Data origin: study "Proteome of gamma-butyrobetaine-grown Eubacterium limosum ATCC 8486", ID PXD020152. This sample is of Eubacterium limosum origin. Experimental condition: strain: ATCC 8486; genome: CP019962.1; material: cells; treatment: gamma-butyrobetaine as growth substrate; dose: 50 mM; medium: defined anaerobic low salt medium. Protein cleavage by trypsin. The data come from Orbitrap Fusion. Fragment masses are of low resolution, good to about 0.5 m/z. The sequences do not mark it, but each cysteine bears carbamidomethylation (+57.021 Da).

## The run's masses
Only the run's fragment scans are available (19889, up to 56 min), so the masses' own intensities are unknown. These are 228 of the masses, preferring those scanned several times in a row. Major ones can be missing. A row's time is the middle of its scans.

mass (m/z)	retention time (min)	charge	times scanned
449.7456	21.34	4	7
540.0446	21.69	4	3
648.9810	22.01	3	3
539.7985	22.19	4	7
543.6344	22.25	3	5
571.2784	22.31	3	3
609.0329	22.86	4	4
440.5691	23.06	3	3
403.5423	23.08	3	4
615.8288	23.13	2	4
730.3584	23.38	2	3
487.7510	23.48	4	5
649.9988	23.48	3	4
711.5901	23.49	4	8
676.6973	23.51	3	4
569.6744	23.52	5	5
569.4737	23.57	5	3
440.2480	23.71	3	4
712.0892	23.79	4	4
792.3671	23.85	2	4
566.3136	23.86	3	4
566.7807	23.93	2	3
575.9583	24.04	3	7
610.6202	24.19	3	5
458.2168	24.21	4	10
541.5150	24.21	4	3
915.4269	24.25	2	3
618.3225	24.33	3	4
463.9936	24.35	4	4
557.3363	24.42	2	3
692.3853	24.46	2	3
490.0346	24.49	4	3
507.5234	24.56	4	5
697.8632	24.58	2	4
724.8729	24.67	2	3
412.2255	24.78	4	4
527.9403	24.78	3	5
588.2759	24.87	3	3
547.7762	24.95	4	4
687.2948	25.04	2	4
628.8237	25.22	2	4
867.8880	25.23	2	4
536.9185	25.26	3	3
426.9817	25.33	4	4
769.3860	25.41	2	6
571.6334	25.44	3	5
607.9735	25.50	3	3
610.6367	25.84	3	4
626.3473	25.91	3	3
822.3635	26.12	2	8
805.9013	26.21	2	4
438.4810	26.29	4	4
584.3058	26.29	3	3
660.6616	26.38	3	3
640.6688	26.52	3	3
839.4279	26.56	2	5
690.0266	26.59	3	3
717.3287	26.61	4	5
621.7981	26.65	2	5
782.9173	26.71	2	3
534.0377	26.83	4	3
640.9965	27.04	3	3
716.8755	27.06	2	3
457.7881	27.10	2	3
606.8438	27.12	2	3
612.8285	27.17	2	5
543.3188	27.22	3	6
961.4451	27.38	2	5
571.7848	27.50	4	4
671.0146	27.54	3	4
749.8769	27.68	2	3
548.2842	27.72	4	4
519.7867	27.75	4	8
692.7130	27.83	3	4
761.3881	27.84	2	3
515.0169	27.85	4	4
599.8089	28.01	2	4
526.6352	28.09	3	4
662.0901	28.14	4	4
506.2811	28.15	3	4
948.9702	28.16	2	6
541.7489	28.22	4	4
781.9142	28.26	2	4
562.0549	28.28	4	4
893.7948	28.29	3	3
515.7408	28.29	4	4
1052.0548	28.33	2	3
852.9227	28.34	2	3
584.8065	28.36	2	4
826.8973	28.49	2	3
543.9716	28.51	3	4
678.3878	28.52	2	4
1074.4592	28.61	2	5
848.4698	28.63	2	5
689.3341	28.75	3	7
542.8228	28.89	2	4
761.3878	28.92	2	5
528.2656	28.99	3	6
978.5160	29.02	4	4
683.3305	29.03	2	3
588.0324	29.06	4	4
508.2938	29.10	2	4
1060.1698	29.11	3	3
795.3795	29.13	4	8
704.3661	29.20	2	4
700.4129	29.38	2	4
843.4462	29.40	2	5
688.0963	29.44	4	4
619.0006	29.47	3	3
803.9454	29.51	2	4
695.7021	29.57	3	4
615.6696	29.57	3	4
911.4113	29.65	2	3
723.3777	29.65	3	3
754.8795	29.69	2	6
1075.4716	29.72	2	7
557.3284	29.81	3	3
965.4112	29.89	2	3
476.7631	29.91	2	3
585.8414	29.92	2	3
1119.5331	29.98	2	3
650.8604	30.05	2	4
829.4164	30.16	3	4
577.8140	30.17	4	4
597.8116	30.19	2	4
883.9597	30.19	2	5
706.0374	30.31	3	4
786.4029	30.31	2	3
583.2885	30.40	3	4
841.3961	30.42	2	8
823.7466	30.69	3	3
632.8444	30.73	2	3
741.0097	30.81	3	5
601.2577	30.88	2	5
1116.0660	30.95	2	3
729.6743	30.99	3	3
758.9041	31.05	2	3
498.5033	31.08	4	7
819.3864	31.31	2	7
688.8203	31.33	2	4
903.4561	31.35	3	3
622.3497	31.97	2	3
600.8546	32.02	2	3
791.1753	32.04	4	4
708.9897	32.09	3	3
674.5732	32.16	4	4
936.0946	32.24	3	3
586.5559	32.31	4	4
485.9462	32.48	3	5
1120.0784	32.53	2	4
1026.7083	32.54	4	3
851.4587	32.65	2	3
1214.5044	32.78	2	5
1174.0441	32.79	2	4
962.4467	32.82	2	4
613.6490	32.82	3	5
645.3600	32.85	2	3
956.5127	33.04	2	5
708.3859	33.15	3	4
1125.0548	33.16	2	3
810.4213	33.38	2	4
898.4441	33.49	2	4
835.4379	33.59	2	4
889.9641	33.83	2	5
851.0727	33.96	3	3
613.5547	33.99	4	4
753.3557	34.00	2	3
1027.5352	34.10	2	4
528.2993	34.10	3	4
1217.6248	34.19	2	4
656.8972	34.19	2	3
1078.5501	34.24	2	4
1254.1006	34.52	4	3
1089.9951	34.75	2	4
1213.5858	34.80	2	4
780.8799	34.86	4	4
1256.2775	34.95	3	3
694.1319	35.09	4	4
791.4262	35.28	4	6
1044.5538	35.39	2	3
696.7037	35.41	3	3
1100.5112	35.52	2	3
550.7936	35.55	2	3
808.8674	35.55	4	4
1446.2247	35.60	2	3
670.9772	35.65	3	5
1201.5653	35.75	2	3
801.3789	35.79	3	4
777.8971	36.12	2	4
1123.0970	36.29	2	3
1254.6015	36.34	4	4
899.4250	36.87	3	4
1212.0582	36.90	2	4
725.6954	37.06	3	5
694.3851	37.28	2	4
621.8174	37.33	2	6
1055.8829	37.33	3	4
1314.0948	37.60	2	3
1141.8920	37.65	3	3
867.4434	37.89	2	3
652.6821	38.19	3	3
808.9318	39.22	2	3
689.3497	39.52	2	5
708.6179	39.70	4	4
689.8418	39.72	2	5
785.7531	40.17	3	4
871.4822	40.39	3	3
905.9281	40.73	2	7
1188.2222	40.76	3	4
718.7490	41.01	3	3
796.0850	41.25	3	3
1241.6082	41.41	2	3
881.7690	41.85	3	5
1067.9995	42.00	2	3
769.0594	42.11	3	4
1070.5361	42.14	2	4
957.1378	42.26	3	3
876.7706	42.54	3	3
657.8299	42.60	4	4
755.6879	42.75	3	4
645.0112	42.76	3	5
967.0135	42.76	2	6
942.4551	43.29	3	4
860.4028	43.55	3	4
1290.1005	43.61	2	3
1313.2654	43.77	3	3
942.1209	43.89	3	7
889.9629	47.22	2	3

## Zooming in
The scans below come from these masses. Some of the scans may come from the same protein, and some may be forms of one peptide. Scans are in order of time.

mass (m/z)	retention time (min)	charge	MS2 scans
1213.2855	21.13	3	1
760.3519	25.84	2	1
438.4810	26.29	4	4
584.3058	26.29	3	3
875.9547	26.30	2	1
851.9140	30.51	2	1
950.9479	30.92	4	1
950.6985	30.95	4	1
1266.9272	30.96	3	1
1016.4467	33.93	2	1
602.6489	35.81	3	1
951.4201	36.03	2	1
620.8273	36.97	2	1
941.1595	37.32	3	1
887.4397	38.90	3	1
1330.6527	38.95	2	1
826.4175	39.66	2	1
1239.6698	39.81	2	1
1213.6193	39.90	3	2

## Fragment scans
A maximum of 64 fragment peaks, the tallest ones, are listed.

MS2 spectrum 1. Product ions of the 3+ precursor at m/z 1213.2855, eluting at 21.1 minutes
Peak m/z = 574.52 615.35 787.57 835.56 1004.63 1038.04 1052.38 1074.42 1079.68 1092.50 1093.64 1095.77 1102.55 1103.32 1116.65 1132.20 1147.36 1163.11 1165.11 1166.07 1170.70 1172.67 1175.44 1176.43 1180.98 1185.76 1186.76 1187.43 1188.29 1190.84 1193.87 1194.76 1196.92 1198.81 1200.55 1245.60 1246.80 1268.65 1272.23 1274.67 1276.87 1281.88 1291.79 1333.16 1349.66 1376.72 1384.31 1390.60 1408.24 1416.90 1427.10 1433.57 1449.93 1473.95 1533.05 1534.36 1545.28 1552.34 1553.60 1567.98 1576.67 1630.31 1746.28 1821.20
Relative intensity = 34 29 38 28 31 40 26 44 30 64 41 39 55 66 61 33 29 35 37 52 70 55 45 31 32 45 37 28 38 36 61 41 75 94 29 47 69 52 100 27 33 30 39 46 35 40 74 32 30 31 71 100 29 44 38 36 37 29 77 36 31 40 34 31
Best candidate: ENTSTPAAVGFGISTPEQAESISAYADGVIVGSAIVK as its M+1 isotope
Estimated probability: 0.60
Marked peaks:
mz,ion
574.52,y6
1038.04,b21^2+
1102.55,y22^2+
1196.92,y24^2+
1245.60,b13
1274.67,y13-NH3
1281.88,y26^2+ or b26-H2O^2+
1291.79,y13
1376.72,b28^2+
1433.57,y29^2+ or b15
1449.93,y15
1473.95,b30-H2O^2+
1746.28,b36^2+

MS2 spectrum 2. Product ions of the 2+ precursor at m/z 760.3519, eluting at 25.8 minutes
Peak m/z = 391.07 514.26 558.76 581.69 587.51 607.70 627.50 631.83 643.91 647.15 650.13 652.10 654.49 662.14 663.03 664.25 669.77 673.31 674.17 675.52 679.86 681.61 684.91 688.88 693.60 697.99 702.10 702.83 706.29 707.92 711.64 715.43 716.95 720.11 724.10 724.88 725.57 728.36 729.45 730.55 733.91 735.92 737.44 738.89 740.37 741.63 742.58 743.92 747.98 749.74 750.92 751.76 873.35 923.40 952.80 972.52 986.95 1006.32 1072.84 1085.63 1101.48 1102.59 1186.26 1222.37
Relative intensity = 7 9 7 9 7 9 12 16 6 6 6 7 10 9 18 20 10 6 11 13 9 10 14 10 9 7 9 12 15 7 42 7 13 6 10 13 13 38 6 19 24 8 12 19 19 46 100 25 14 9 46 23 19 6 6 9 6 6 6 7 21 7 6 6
Best candidate: M(ox)DGVEVETEEPIR
Estimated probability: 0.90
Marked peaks:
mz,ion
391.07,a4
514.26,y4
647.15,b6
750.92,prec-H2O^2+
873.35,y7
972.52,y8
1006.32,b9
1101.48,y9
1102.59,y9 M+1

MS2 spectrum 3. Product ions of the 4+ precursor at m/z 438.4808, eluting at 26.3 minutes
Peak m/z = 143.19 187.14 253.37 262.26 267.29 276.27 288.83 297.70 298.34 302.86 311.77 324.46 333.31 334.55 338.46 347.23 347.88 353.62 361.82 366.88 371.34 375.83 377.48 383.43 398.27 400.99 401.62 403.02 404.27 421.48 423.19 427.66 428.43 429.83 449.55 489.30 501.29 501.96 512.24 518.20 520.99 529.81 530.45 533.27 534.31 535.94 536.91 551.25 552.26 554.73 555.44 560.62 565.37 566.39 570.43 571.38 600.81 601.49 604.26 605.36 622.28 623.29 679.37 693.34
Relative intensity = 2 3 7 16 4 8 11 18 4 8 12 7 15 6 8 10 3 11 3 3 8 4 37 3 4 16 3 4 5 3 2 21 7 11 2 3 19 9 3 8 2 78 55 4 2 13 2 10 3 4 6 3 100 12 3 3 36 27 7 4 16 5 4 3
Best candidate: AQHTLAAGFLHDGGSIR
Estimated probability: 0.99
Marked peaks:
mz,ion
276.27,b5^2+
311.77,b6^2+
347.23,b7^2+
353.62,y10^3+
377.48,y11^3+
400.99,y12^3+
427.66,y8^2+
489.30,y5
501.29,y9^2+
529.81,y10^2+
551.25,b5
552.26,b5 M+1
565.37,y11^2+
600.81,y12^2+
622.28,b6
623.29,b6 M+1
693.34,b7

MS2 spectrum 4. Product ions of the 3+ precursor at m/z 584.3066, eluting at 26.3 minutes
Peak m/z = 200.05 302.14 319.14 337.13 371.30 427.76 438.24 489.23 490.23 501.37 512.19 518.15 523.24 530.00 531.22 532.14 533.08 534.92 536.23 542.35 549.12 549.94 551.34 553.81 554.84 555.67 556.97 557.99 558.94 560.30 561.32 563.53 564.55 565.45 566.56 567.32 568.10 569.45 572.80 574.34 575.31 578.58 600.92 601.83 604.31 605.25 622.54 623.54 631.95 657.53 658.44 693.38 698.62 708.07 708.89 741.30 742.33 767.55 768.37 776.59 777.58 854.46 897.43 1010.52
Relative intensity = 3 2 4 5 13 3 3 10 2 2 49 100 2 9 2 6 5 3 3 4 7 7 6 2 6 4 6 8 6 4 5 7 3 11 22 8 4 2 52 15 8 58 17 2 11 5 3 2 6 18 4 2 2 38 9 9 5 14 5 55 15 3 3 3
The same neutral mass as scan 3, in a different charge state and at about the same time. Shared peaks include that scan's b5, b7, y5, y8^2+, y10^2+ and y12^2+.
Best candidate: AQHTLAAGFLHDGGSIR
Estimated probability: 0.99
Marked peaks:
mz,ion
200.05,b2
319.14,b3-H2O
337.13,b3
371.30,y7^2+ or y11-H2O^3+
427.76,y8^2+
438.24,b4
489.23,y5
490.23,y5 M+1
518.15,y15^3+
530.00,y10^2+
551.34,b5
565.45,y11^2+ or b11-H2O^2+
574.34,b11^2+
578.58,prec-H2O^3+
600.92,y12^2+
604.31,y6
631.95,b12^2+
657.53,y13^2+
693.38,b7
708.07,y14^2+
741.30,y7
742.33,y7 M+1
767.55,y15-H2O^2+
776.59,y15^2+
854.46,y8
897.43,b9
1010.52,b10

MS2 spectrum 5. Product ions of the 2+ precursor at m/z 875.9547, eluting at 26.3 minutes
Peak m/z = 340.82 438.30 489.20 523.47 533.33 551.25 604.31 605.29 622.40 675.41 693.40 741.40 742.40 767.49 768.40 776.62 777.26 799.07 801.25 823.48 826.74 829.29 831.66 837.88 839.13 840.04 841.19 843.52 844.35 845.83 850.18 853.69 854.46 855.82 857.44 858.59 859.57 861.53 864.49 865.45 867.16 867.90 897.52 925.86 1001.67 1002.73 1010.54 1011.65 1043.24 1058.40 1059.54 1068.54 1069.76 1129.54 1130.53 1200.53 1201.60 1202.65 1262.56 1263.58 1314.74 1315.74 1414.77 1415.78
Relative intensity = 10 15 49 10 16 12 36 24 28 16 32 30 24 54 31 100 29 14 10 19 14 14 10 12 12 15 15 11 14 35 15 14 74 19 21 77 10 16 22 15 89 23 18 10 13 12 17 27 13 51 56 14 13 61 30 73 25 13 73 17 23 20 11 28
The same neutral mass as scan 3, at another charge and at about the same time. Shared peaks include that scan's b5, b6, b7 and y5.
Best candidate: AQHTLAAGFLHDGGSIR
Estimated probability: 0.99
Marked peaks:
mz,ion
438.30,b4
489.20,y5
533.33,b5-H2O
551.25,b5
604.31,y6
622.40,b6
675.41,b7-H2O
693.40,b7
741.40,y7
776.62,y15^2+
854.46,y8
867.16,prec-H2O^2+
897.52,b9
1001.67,y9
1010.54,b10
1058.40,y10
1129.54,y11
1130.53,y11 M+1
1200.53,y12
1201.60,y12 M+1
1262.56,b12
1263.58,b12 M+1
1414.77,y14

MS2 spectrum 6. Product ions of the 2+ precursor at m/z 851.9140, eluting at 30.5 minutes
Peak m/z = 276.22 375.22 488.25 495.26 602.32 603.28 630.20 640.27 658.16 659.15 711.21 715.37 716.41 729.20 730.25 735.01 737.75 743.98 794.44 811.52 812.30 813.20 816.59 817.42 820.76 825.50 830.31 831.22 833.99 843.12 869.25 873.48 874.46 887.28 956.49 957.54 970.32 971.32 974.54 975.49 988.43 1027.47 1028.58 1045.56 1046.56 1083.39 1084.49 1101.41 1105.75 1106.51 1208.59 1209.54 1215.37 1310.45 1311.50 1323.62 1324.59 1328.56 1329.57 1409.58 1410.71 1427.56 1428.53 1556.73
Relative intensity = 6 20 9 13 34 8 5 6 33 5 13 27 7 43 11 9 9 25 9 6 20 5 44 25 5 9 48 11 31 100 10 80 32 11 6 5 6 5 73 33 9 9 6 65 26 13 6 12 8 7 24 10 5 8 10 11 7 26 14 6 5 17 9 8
Best candidate: TDYDYATGTLNIVEK
Estimated probability: 0.99
Marked peaks:
mz,ion
276.22,y2
375.22,y3
488.25,y4
495.26,b4
602.32,y5
603.28,y5 M+1
630.20,a5
640.27,b5-H2O
658.16,b5
659.15,b5 M+1
711.21,b6-H2O
715.37,y6
716.41,y6 M+1
729.20,b6
730.25,b6 M+1
735.01,y13-H2O^2+
743.98,y13^2+
812.30,b7-H2O
813.20,b7-H2O M+1
816.59,y7
817.42,y7 M+1
830.31,b7
831.22,b7 M+1
843.12,prec-H2O^2+
869.25,b8-H2O
873.48,y8
874.46,y8 M+1
887.28,b8
956.49,y9-H2O
970.32,b9-H2O
971.32,b9-H2O M+1
974.54,y9
975.49,y9 M+1
988.43,b9
1027.47,y10-H2O
1045.56,y10
1046.56,y10 M+1
1083.39,b10-H2O
1084.49,b10-H2O M+1
1101.41,b10
1208.59,y11
1209.54,y11 M+1
1215.37,b11
1310.45,b12-H2O
1311.50,b12-NH3
1323.62,y12
1324.59,y12 M+1
1328.56,b12
1329.57,b12 M+1
1409.58,b13-H2O
1427.56,b13
1428.53,b13 M+1
1556.73,b14

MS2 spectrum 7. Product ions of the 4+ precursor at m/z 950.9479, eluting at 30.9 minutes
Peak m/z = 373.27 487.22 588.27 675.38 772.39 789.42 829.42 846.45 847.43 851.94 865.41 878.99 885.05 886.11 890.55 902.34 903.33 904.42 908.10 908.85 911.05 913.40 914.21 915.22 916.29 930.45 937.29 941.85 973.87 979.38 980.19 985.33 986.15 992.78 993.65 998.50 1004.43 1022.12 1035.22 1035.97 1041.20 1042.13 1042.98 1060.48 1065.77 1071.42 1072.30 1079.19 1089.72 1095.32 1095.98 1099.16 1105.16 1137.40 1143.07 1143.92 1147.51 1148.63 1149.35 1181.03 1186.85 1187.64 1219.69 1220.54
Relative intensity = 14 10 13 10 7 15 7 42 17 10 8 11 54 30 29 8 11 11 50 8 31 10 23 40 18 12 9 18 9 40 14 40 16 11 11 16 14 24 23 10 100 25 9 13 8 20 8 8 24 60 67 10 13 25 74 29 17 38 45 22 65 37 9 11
Best candidate: AAVNCYGSNDVQEGVAIMHHEGVNVSITGNSTNPTR as its M+2 isotope
Estimated probability: 0.95
Marked peaks:
mz,ion
373.27,y3
487.22,y4
588.27,y5
675.38,y6
772.39,y7-NH3
789.42,y7
829.42,y8-NH3
846.45,y8
847.43,y8 M+1
851.94,b24^3+
885.05,b25^3+
930.45,y9-NH3
937.29,b9
985.33,b28^3+
1004.43,b29^3+
1022.12,y29^3+
1041.20,y30^3+
1060.48,y10
1071.42,b31^3+
1095.32,y31^3+
1105.16,b32^3+
1143.07,b33^3+
1147.51,y11
1148.63,y32^3+
1186.85,y33^3+
1220.54,b23^2+

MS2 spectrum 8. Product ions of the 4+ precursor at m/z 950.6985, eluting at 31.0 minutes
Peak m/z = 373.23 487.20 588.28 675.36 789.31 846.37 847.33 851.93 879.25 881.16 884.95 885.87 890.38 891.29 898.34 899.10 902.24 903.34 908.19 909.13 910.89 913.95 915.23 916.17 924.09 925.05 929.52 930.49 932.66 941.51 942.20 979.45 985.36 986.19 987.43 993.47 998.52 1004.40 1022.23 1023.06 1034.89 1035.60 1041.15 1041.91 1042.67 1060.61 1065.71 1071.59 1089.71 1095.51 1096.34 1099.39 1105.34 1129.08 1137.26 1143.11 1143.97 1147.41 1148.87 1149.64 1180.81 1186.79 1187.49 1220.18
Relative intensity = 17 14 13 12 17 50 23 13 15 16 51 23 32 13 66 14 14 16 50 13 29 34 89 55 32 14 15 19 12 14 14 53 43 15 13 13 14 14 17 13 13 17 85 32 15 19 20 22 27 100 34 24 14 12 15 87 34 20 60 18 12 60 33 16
Best candidate: AAVNCYGSNDVQEGVAIMHHEGVNVSITGNSTNPTR as its M+1 isotope
Estimated probability: 0.90
Marked peaks:
mz,ion
373.23,y3
487.20,y4
588.28,y5
675.36,y6
789.31,y7
846.37,y8
847.33,y8 M+1
851.93,b24^3+
884.95,b25^3+
913.95,b26^3+
929.52,y9-H2O
930.49,y9-NH3
985.36,b28^3+
1004.40,b29^3+
1041.15,y30^3+
1060.61,y10
1095.51,y31^3+
1143.11,b33^3+
1147.41,y11
1148.87,y32^3+
1186.79,y33^3+
1220.18,b23^2+

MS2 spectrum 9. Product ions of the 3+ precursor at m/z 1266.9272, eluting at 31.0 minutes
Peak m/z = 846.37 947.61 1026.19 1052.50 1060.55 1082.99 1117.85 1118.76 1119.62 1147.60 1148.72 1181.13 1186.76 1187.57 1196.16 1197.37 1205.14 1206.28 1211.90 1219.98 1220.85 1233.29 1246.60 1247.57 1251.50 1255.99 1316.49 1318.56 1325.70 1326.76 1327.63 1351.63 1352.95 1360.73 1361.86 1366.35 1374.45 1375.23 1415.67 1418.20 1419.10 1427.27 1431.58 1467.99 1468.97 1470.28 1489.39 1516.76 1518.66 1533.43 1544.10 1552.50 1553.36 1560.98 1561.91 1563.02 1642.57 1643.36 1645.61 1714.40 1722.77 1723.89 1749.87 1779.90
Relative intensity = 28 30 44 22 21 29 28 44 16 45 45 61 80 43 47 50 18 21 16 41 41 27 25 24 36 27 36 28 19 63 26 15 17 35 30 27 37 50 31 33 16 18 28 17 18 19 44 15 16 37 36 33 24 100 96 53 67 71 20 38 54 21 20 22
Best candidate: AAVNCYGSNDVQEGVAIMHHEGVNVSITGNSTNPTR
Estimated probability: 0.99
Marked peaks:
mz,ion
846.37,y8
947.61,y9
1026.19,y19^2+
1052.50,b10
1060.55,y10
1082.99,y20^2+
1147.60,y11
1186.76,y33^3+
1196.16,y23^2+
1219.98,b23^2+ or y34^3+
1246.60,y12
1247.57,y12 M+1
1326.76,b25^2+
1360.73,y13
1361.86,y13 M+1
1374.45,y26^2+
1431.58,y27^2+
1516.76,y15
1560.98,y30^2+
1642.57,y31^2+
1645.61,y16
1722.77,y32^2+

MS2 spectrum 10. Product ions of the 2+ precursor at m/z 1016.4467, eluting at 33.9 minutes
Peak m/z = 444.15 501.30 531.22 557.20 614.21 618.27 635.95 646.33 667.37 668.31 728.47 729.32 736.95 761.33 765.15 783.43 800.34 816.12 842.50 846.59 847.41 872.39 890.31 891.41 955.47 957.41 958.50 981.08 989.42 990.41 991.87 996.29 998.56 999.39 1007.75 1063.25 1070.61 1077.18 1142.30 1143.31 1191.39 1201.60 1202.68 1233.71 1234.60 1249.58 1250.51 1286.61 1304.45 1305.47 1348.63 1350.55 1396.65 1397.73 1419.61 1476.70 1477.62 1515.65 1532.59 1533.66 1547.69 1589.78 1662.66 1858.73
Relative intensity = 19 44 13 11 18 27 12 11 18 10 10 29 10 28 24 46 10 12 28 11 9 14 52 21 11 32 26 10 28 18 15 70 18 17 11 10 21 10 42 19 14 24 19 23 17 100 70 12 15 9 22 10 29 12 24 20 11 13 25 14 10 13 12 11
Best candidate: EFEDDFPYVETEDQLR
Estimated probability: 0.90
Marked peaks:
mz,ion
531.22,y4
761.33,y6
765.15,b6-H2O
783.43,b6
872.39,y7-H2O
890.31,y7
891.41,y7 M+1
989.42,y8
990.41,y8 M+1
1142.30,b9
1143.31,b9 M+1
1249.58,y10
1250.51,y10 M+1
1396.65,y11
1397.73,y11 M+1

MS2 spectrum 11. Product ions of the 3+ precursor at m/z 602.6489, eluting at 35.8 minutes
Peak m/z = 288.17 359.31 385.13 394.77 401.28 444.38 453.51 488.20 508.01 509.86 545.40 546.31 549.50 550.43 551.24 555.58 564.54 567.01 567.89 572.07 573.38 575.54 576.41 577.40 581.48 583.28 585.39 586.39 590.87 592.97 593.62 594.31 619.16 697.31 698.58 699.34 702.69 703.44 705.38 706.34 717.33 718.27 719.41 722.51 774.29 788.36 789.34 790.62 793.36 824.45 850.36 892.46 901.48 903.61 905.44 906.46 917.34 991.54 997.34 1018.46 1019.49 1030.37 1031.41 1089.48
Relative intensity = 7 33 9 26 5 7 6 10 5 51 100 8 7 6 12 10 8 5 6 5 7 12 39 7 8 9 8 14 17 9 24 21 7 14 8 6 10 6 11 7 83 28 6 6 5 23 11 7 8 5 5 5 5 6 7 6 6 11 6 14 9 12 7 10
Best candidate: YDVDVISLIAPTSEQR
Estimated probability: 0.90
Marked peaks:
mz,ion
359.31,y6^2+
394.77,y7^2+
508.01,y9^2+
509.86,b9^2+
545.40,b10^2+
551.24,y10^2+
593.62,b11^2+
705.38,b6
717.33,y6
718.27,y6 M+1
774.29,b7-H2O
788.36,y7
789.34,y7 M+1
901.48,y8
905.44,b8
1018.46,b9
1019.49,b9 M+1
1089.48,b10

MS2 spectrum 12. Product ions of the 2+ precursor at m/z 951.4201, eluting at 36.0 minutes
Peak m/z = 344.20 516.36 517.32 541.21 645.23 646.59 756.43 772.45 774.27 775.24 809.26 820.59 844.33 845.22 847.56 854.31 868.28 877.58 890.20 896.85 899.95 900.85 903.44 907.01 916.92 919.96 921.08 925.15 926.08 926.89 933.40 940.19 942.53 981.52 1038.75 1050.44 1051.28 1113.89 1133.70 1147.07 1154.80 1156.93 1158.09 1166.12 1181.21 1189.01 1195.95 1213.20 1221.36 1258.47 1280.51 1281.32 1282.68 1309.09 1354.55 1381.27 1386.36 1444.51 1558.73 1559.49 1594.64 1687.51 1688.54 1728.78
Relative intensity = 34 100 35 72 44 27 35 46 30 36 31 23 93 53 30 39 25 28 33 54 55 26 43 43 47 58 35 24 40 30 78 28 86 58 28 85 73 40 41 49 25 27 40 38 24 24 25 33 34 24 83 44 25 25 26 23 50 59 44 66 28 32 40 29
Best candidate: TIEDYDDFEEELLDR
Estimated probability: 0.99
Marked peaks:
mz,ion
344.20,b3
516.36,y4
517.32,y4 M+1
645.23,y5
774.27,y6
844.33,y13^2+
903.44,y7
942.53,prec-H2O^2+
1050.44,y8
1280.51,y10
1281.32,y10 M+1
1386.36,b11
1558.73,y12
1594.64,b13-H2O
1687.51,y13
1688.54,y13 M+1

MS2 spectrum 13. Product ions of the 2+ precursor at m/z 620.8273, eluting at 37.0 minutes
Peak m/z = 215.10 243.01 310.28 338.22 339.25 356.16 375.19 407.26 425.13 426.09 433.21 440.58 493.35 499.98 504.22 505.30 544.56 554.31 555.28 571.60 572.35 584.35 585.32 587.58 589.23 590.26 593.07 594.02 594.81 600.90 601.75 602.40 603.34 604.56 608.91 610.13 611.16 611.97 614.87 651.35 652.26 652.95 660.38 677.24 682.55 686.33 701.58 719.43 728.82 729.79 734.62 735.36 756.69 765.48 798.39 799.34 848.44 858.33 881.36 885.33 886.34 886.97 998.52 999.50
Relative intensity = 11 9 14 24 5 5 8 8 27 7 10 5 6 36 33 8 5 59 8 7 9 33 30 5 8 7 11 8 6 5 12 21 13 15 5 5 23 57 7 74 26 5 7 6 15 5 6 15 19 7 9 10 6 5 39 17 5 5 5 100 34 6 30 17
Best candidate: EIISFFEDLK
Estimated probability: 0.99
Marked peaks:
mz,ion
215.10,a2
243.01,b2
338.22,b3-H2O
356.16,b3
375.19,y3
499.98,y8^2+
504.22,y4
505.30,y4 M+1
572.35,b5-H2O
590.26,b5
611.97,prec-H2O^2+
651.35,y5
652.26,y5 M+1
719.43,b6-H2O
798.39,y6
799.34,y6 M+1
848.44,b7-H2O
885.33,y7
886.34,y7 M+1
998.52,y8
999.50,y8 M+1

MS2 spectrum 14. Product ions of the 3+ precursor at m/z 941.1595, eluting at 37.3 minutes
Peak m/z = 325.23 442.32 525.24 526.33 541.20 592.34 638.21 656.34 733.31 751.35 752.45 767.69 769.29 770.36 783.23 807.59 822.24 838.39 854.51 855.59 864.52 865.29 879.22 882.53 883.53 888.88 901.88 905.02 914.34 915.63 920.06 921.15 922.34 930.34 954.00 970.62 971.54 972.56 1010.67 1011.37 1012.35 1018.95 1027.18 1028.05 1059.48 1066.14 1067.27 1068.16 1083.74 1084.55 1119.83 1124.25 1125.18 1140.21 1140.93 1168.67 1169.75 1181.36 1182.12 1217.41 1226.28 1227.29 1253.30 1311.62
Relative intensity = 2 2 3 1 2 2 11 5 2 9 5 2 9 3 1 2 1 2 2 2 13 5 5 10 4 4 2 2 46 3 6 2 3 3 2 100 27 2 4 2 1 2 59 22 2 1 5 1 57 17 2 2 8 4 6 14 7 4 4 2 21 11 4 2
Best candidate: EAGIDGLIIPDLPFEENGEVRPIAEK
Estimated probability: 0.90
Marked peaks:
mz,ion
525.24,b6-H2O
638.21,b7-H2O
656.34,b7
751.35,b8-H2O
752.45,b8-H2O M+1
769.29,b8
770.36,b8 M+1
864.52,y15^2+ or b9-H2O
882.53,b9
883.53,b9 M+1
922.34,y16^2+
970.62,y17^2+
1027.18,y18^2+
1083.74,y19^2+
1124.25,b21-H2O^2+
1140.21,y20^2+
1168.67,y21^2+
1226.28,y22^2+

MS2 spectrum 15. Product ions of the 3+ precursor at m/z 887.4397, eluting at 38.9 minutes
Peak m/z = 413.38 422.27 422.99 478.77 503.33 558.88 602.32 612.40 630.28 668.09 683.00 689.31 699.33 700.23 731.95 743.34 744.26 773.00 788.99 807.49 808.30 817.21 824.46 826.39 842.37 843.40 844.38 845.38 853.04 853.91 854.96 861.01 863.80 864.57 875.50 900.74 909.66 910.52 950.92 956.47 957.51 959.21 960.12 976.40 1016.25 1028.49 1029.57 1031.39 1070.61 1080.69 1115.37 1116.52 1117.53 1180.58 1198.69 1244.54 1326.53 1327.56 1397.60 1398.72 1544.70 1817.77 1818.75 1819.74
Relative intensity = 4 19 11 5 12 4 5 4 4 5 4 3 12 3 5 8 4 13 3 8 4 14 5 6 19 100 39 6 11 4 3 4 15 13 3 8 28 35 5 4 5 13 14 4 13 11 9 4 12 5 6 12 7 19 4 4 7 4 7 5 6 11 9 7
Best candidate: TAADAAEIVGEGLQAFCIPGSVAEQR
Estimated probability: 0.99
Marked peaks:
mz,ion
422.27,y8^2+
478.77,y9^2+
503.33,y4
558.88,y10^2+
602.32,y5
630.28,b7
689.31,y6
699.33,b15^2+
731.95,y13^2+
743.34,b8
744.26,b8 M+1
773.00,b16^2+
817.21,y15^2+
824.46,b9-H2O
826.39,y8-NH3
842.37,b9
843.40,y8
844.38,y8 M+1
853.04,b17^2+
909.66,b18^2+
956.47,y9
959.21,y18^2+
1016.25,y19^2+
1028.49,b11
1029.57,b11 M+1
1070.61,b22-H2O^2+
1080.69,y20^2+
1116.52,y10
1117.53,y10 M+1
1180.58,b13-H2O
1198.69,b13
1244.54,y24^2+
1326.53,b14
1327.56,b14 M+1
1397.60,b15
1398.72,b15 M+1
1544.70,b16
1817.77,b18
1818.75,b18 M+1

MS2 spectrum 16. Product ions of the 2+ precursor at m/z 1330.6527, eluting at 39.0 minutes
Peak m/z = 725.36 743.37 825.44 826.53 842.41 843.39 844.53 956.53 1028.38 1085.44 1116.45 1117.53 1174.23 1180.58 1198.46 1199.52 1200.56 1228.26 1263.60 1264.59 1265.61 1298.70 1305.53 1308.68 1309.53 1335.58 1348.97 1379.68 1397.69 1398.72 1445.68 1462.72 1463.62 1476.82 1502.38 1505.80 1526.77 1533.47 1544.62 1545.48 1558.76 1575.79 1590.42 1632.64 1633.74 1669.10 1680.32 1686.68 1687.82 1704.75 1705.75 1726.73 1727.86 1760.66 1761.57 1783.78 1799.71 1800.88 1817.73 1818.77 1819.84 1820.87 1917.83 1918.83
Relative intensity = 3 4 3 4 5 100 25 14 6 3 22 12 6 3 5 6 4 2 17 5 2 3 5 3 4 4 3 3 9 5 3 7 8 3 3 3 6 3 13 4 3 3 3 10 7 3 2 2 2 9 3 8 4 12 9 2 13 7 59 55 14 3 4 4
The same neutral mass as scan 15, at another charge and at about the same time. The peaks in common include scan 15's b11, b13, b15, b16, b18, y8, y9 and y10.
Best candidate: TAADAAEIVGEGLQAFCIPGSVAEQR
Estimated probability: 0.90
Marked peaks:
mz,ion
725.36,b8-H2O
743.37,b8
842.41,b9
843.39,y8
844.53,y8 M+1
956.53,y9
1028.38,b11
1085.44,b12
1116.45,y10
1117.53,y10 M+1
1180.58,b13-H2O
1198.46,b13
1263.60,y11
1264.59,y11 M+1
1308.68,b14-H2O
1309.53,b14-NH3
1379.68,b15-H2O
1397.69,b15
1398.72,b15 M+1
1445.68,y13-NH3
1462.72,y13
1463.62,y13 M+1
1526.77,b16-H2O
1544.62,b16
1545.48,b16 M+1
1558.76,y14-NH3
1575.79,y14
1632.64,y15
1633.74,y15 M+1
1686.68,b17-H2O
1704.75,b17
1705.75,b17 M+1
1799.71,b18-H2O
1817.73,b18
1818.77,y17
1819.84,y17 M+1
1917.83,y18
1918.83,y18 M+1

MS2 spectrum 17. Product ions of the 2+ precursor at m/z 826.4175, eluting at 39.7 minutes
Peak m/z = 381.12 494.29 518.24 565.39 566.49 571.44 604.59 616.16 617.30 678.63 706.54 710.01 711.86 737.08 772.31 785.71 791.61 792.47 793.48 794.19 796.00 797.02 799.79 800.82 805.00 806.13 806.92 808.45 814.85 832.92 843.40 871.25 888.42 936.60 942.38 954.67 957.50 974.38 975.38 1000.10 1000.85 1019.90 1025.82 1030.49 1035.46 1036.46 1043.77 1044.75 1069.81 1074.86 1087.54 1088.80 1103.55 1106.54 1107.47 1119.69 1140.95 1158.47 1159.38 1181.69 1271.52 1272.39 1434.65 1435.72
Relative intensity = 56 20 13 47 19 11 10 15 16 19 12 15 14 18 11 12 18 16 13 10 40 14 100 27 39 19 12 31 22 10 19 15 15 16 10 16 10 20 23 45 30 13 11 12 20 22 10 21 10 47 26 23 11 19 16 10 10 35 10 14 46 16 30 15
Best candidate: AVEDMADELIALYAK
Estimated probability: 0.99
Marked peaks:
mz,ion
381.12,y3
494.29,y4
518.24,a5 or y9^2+
565.39,y5
566.49,y5 M+1
617.30,b6
678.63,y6
791.61,y7
843.40,b8-H2O
974.38,b9
1035.46,y9
1087.54,b10
1106.54,y10
1107.47,y10 M+1
1158.47,b11
1159.38,b11 M+1
1271.52,b12
1272.39,b12 M+1
1434.65,b13
1435.72,b13 M+1

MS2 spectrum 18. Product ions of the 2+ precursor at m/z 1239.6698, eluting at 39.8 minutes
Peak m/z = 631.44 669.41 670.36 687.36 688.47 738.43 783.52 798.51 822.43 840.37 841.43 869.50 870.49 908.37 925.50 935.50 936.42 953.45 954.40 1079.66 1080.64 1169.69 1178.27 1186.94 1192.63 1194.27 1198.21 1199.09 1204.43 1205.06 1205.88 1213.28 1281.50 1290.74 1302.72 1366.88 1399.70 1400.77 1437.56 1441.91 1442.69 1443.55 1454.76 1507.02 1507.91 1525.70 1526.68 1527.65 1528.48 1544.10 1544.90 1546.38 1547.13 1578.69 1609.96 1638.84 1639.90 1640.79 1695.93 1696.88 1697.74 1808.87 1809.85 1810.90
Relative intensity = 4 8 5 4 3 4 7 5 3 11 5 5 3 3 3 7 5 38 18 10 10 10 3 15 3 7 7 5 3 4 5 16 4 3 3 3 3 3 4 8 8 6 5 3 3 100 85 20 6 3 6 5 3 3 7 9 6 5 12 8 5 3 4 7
Best candidate: AGADLIELGIPFSDPIAEGPVIQR
Estimated probability: 0.90
Marked peaks:
mz,ion
669.41,y6
783.52,b8
798.51,y7
822.43,b9-H2O
840.37,b9
841.43,b9 M+1
869.50,y8
870.49,y8 M+1
925.50,a10
935.50,b10-H2O
936.42,b10-H2O M+1
953.45,b10
954.40,b10 M+1
1079.66,y10
1169.69,a12
1399.70,b14
1525.70,y14
1526.68,y14 M+1
1609.96,b16
1638.84,y15
1639.90,y15 M+1
1695.93,y16
1696.88,y16 M+1
1808.87,y17
1809.85,b18

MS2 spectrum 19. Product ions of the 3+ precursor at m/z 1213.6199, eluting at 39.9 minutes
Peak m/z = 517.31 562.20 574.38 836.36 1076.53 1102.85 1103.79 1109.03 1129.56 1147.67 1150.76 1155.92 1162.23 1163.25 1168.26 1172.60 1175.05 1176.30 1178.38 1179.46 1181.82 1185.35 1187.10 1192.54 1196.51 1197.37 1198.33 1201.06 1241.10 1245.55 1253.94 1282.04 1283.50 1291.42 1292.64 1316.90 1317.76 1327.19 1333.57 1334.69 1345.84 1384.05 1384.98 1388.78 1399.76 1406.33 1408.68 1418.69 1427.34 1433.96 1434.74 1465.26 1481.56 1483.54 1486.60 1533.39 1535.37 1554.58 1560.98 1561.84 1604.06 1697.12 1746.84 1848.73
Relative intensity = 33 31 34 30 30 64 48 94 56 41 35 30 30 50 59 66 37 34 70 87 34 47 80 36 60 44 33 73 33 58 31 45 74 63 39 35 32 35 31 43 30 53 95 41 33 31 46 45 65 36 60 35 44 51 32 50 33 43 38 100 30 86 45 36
Best candidate: ENTSTPAAVGFGISTPEQAESISAYADGVIVGSAIVK as its M+2 isotope
Estimated probability: 0.55
Marked peaks:
mz,ion
517.31,y5
574.38,y6
1102.85,y22^2+
1196.51,y24^2+
1245.55,b13
1345.84,y14-NH3
1384.05,y28^2+
1560.98,b32^2+

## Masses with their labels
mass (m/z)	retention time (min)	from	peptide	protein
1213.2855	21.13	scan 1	ENTSTPAAVGFGISTPEQAESISAYADGVIVGSAIVK as its M+1 isotope (uncertain)	trpA, if the peptide is right
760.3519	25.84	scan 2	M(ox)DGVEVETEEPIR	mfd
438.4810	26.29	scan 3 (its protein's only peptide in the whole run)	AQHTLAAGFLHDGGSIR	YeeE/YedE family protein (A0AAC9W1E3) (rests on one peptide)
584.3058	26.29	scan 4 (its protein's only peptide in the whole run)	AQHTLAAGFLHDGGSIR	YeeE/YedE family protein (A0AAC9W1E3) (rests on one peptide)
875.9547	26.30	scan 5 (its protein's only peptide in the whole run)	AQHTLAAGFLHDGGSIR	YeeE/YedE family protein (A0AAC9W1E3) (rests on one peptide)
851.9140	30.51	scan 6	TDYDYATGTLNIVEK	GGGtGRT protein (A0AAC9W3C5)
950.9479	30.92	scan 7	AAVNCYGSNDVQEGVAIMHHEGVNVSITGNSTNPTR as its M+2 isotope	GGGtGRT protein (A0AAC9W3C5)
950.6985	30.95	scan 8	AAVNCYGSNDVQEGVAIMHHEGVNVSITGNSTNPTR as its M+1 isotope	GGGtGRT protein (A0AAC9W3C5)
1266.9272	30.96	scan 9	AAVNCYGSNDVQEGVAIMHHEGVNVSITGNSTNPTR	GGGtGRT protein (A0AAC9W3C5)
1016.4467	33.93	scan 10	EFEDDFPYVETEDQLR	mfd
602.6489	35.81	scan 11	YDVDVISLIAPTSEQR	trpA
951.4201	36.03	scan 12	TIEDYDDFEEELLDR	mfd
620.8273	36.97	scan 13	EIISFFEDLK	mfd
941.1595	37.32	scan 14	EAGIDGLIIPDLPFEENGEVRPIAEK	trpA
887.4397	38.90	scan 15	TAADAAEIVGEGLQAFCIPGSVAEQR	GGGtGRT protein (A0AAC9W3C5)
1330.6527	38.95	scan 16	TAADAAEIVGEGLQAFCIPGSVAEQR	GGGtGRT protein (A0AAC9W3C5)
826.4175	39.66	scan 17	AVEDMADELIALYAK	mfd
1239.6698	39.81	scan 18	AGADLIELGIPFSDPIAEGPVIQR	trpA
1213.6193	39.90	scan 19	ENTSTPAAVGFGISTPEQAESISAYADGVIVGSAIVK as its M+2 isotope (uncertain)	trpA, if the peptide is right

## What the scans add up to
- Scans 2, 10, 12, 13 and 17: 5 peptides of Transcription-repair-coupling factor (mfd, A0ABT5UUY4). These scans cover residues 557-571, 589-604, 983-995, 1027-1041 and 1131-1140 of its 1140 residues.
- Scans 6, 7, 8, 9, 15 and 16: 3 peptides of GGGtGRT protein (B2M23_11425, A0AAC9W3C5). These scans cover residues 73-98, 175-189 and 198-233 of its 332 residues.
- Scans 11, 14 and 18: 3 peptides of Tryptophan synthase alpha chain (trpA, A0AAC9W483). These scans cover residues 40-63 and 116-157 of its 261 residues. Scans 1 and 19 may belong here too.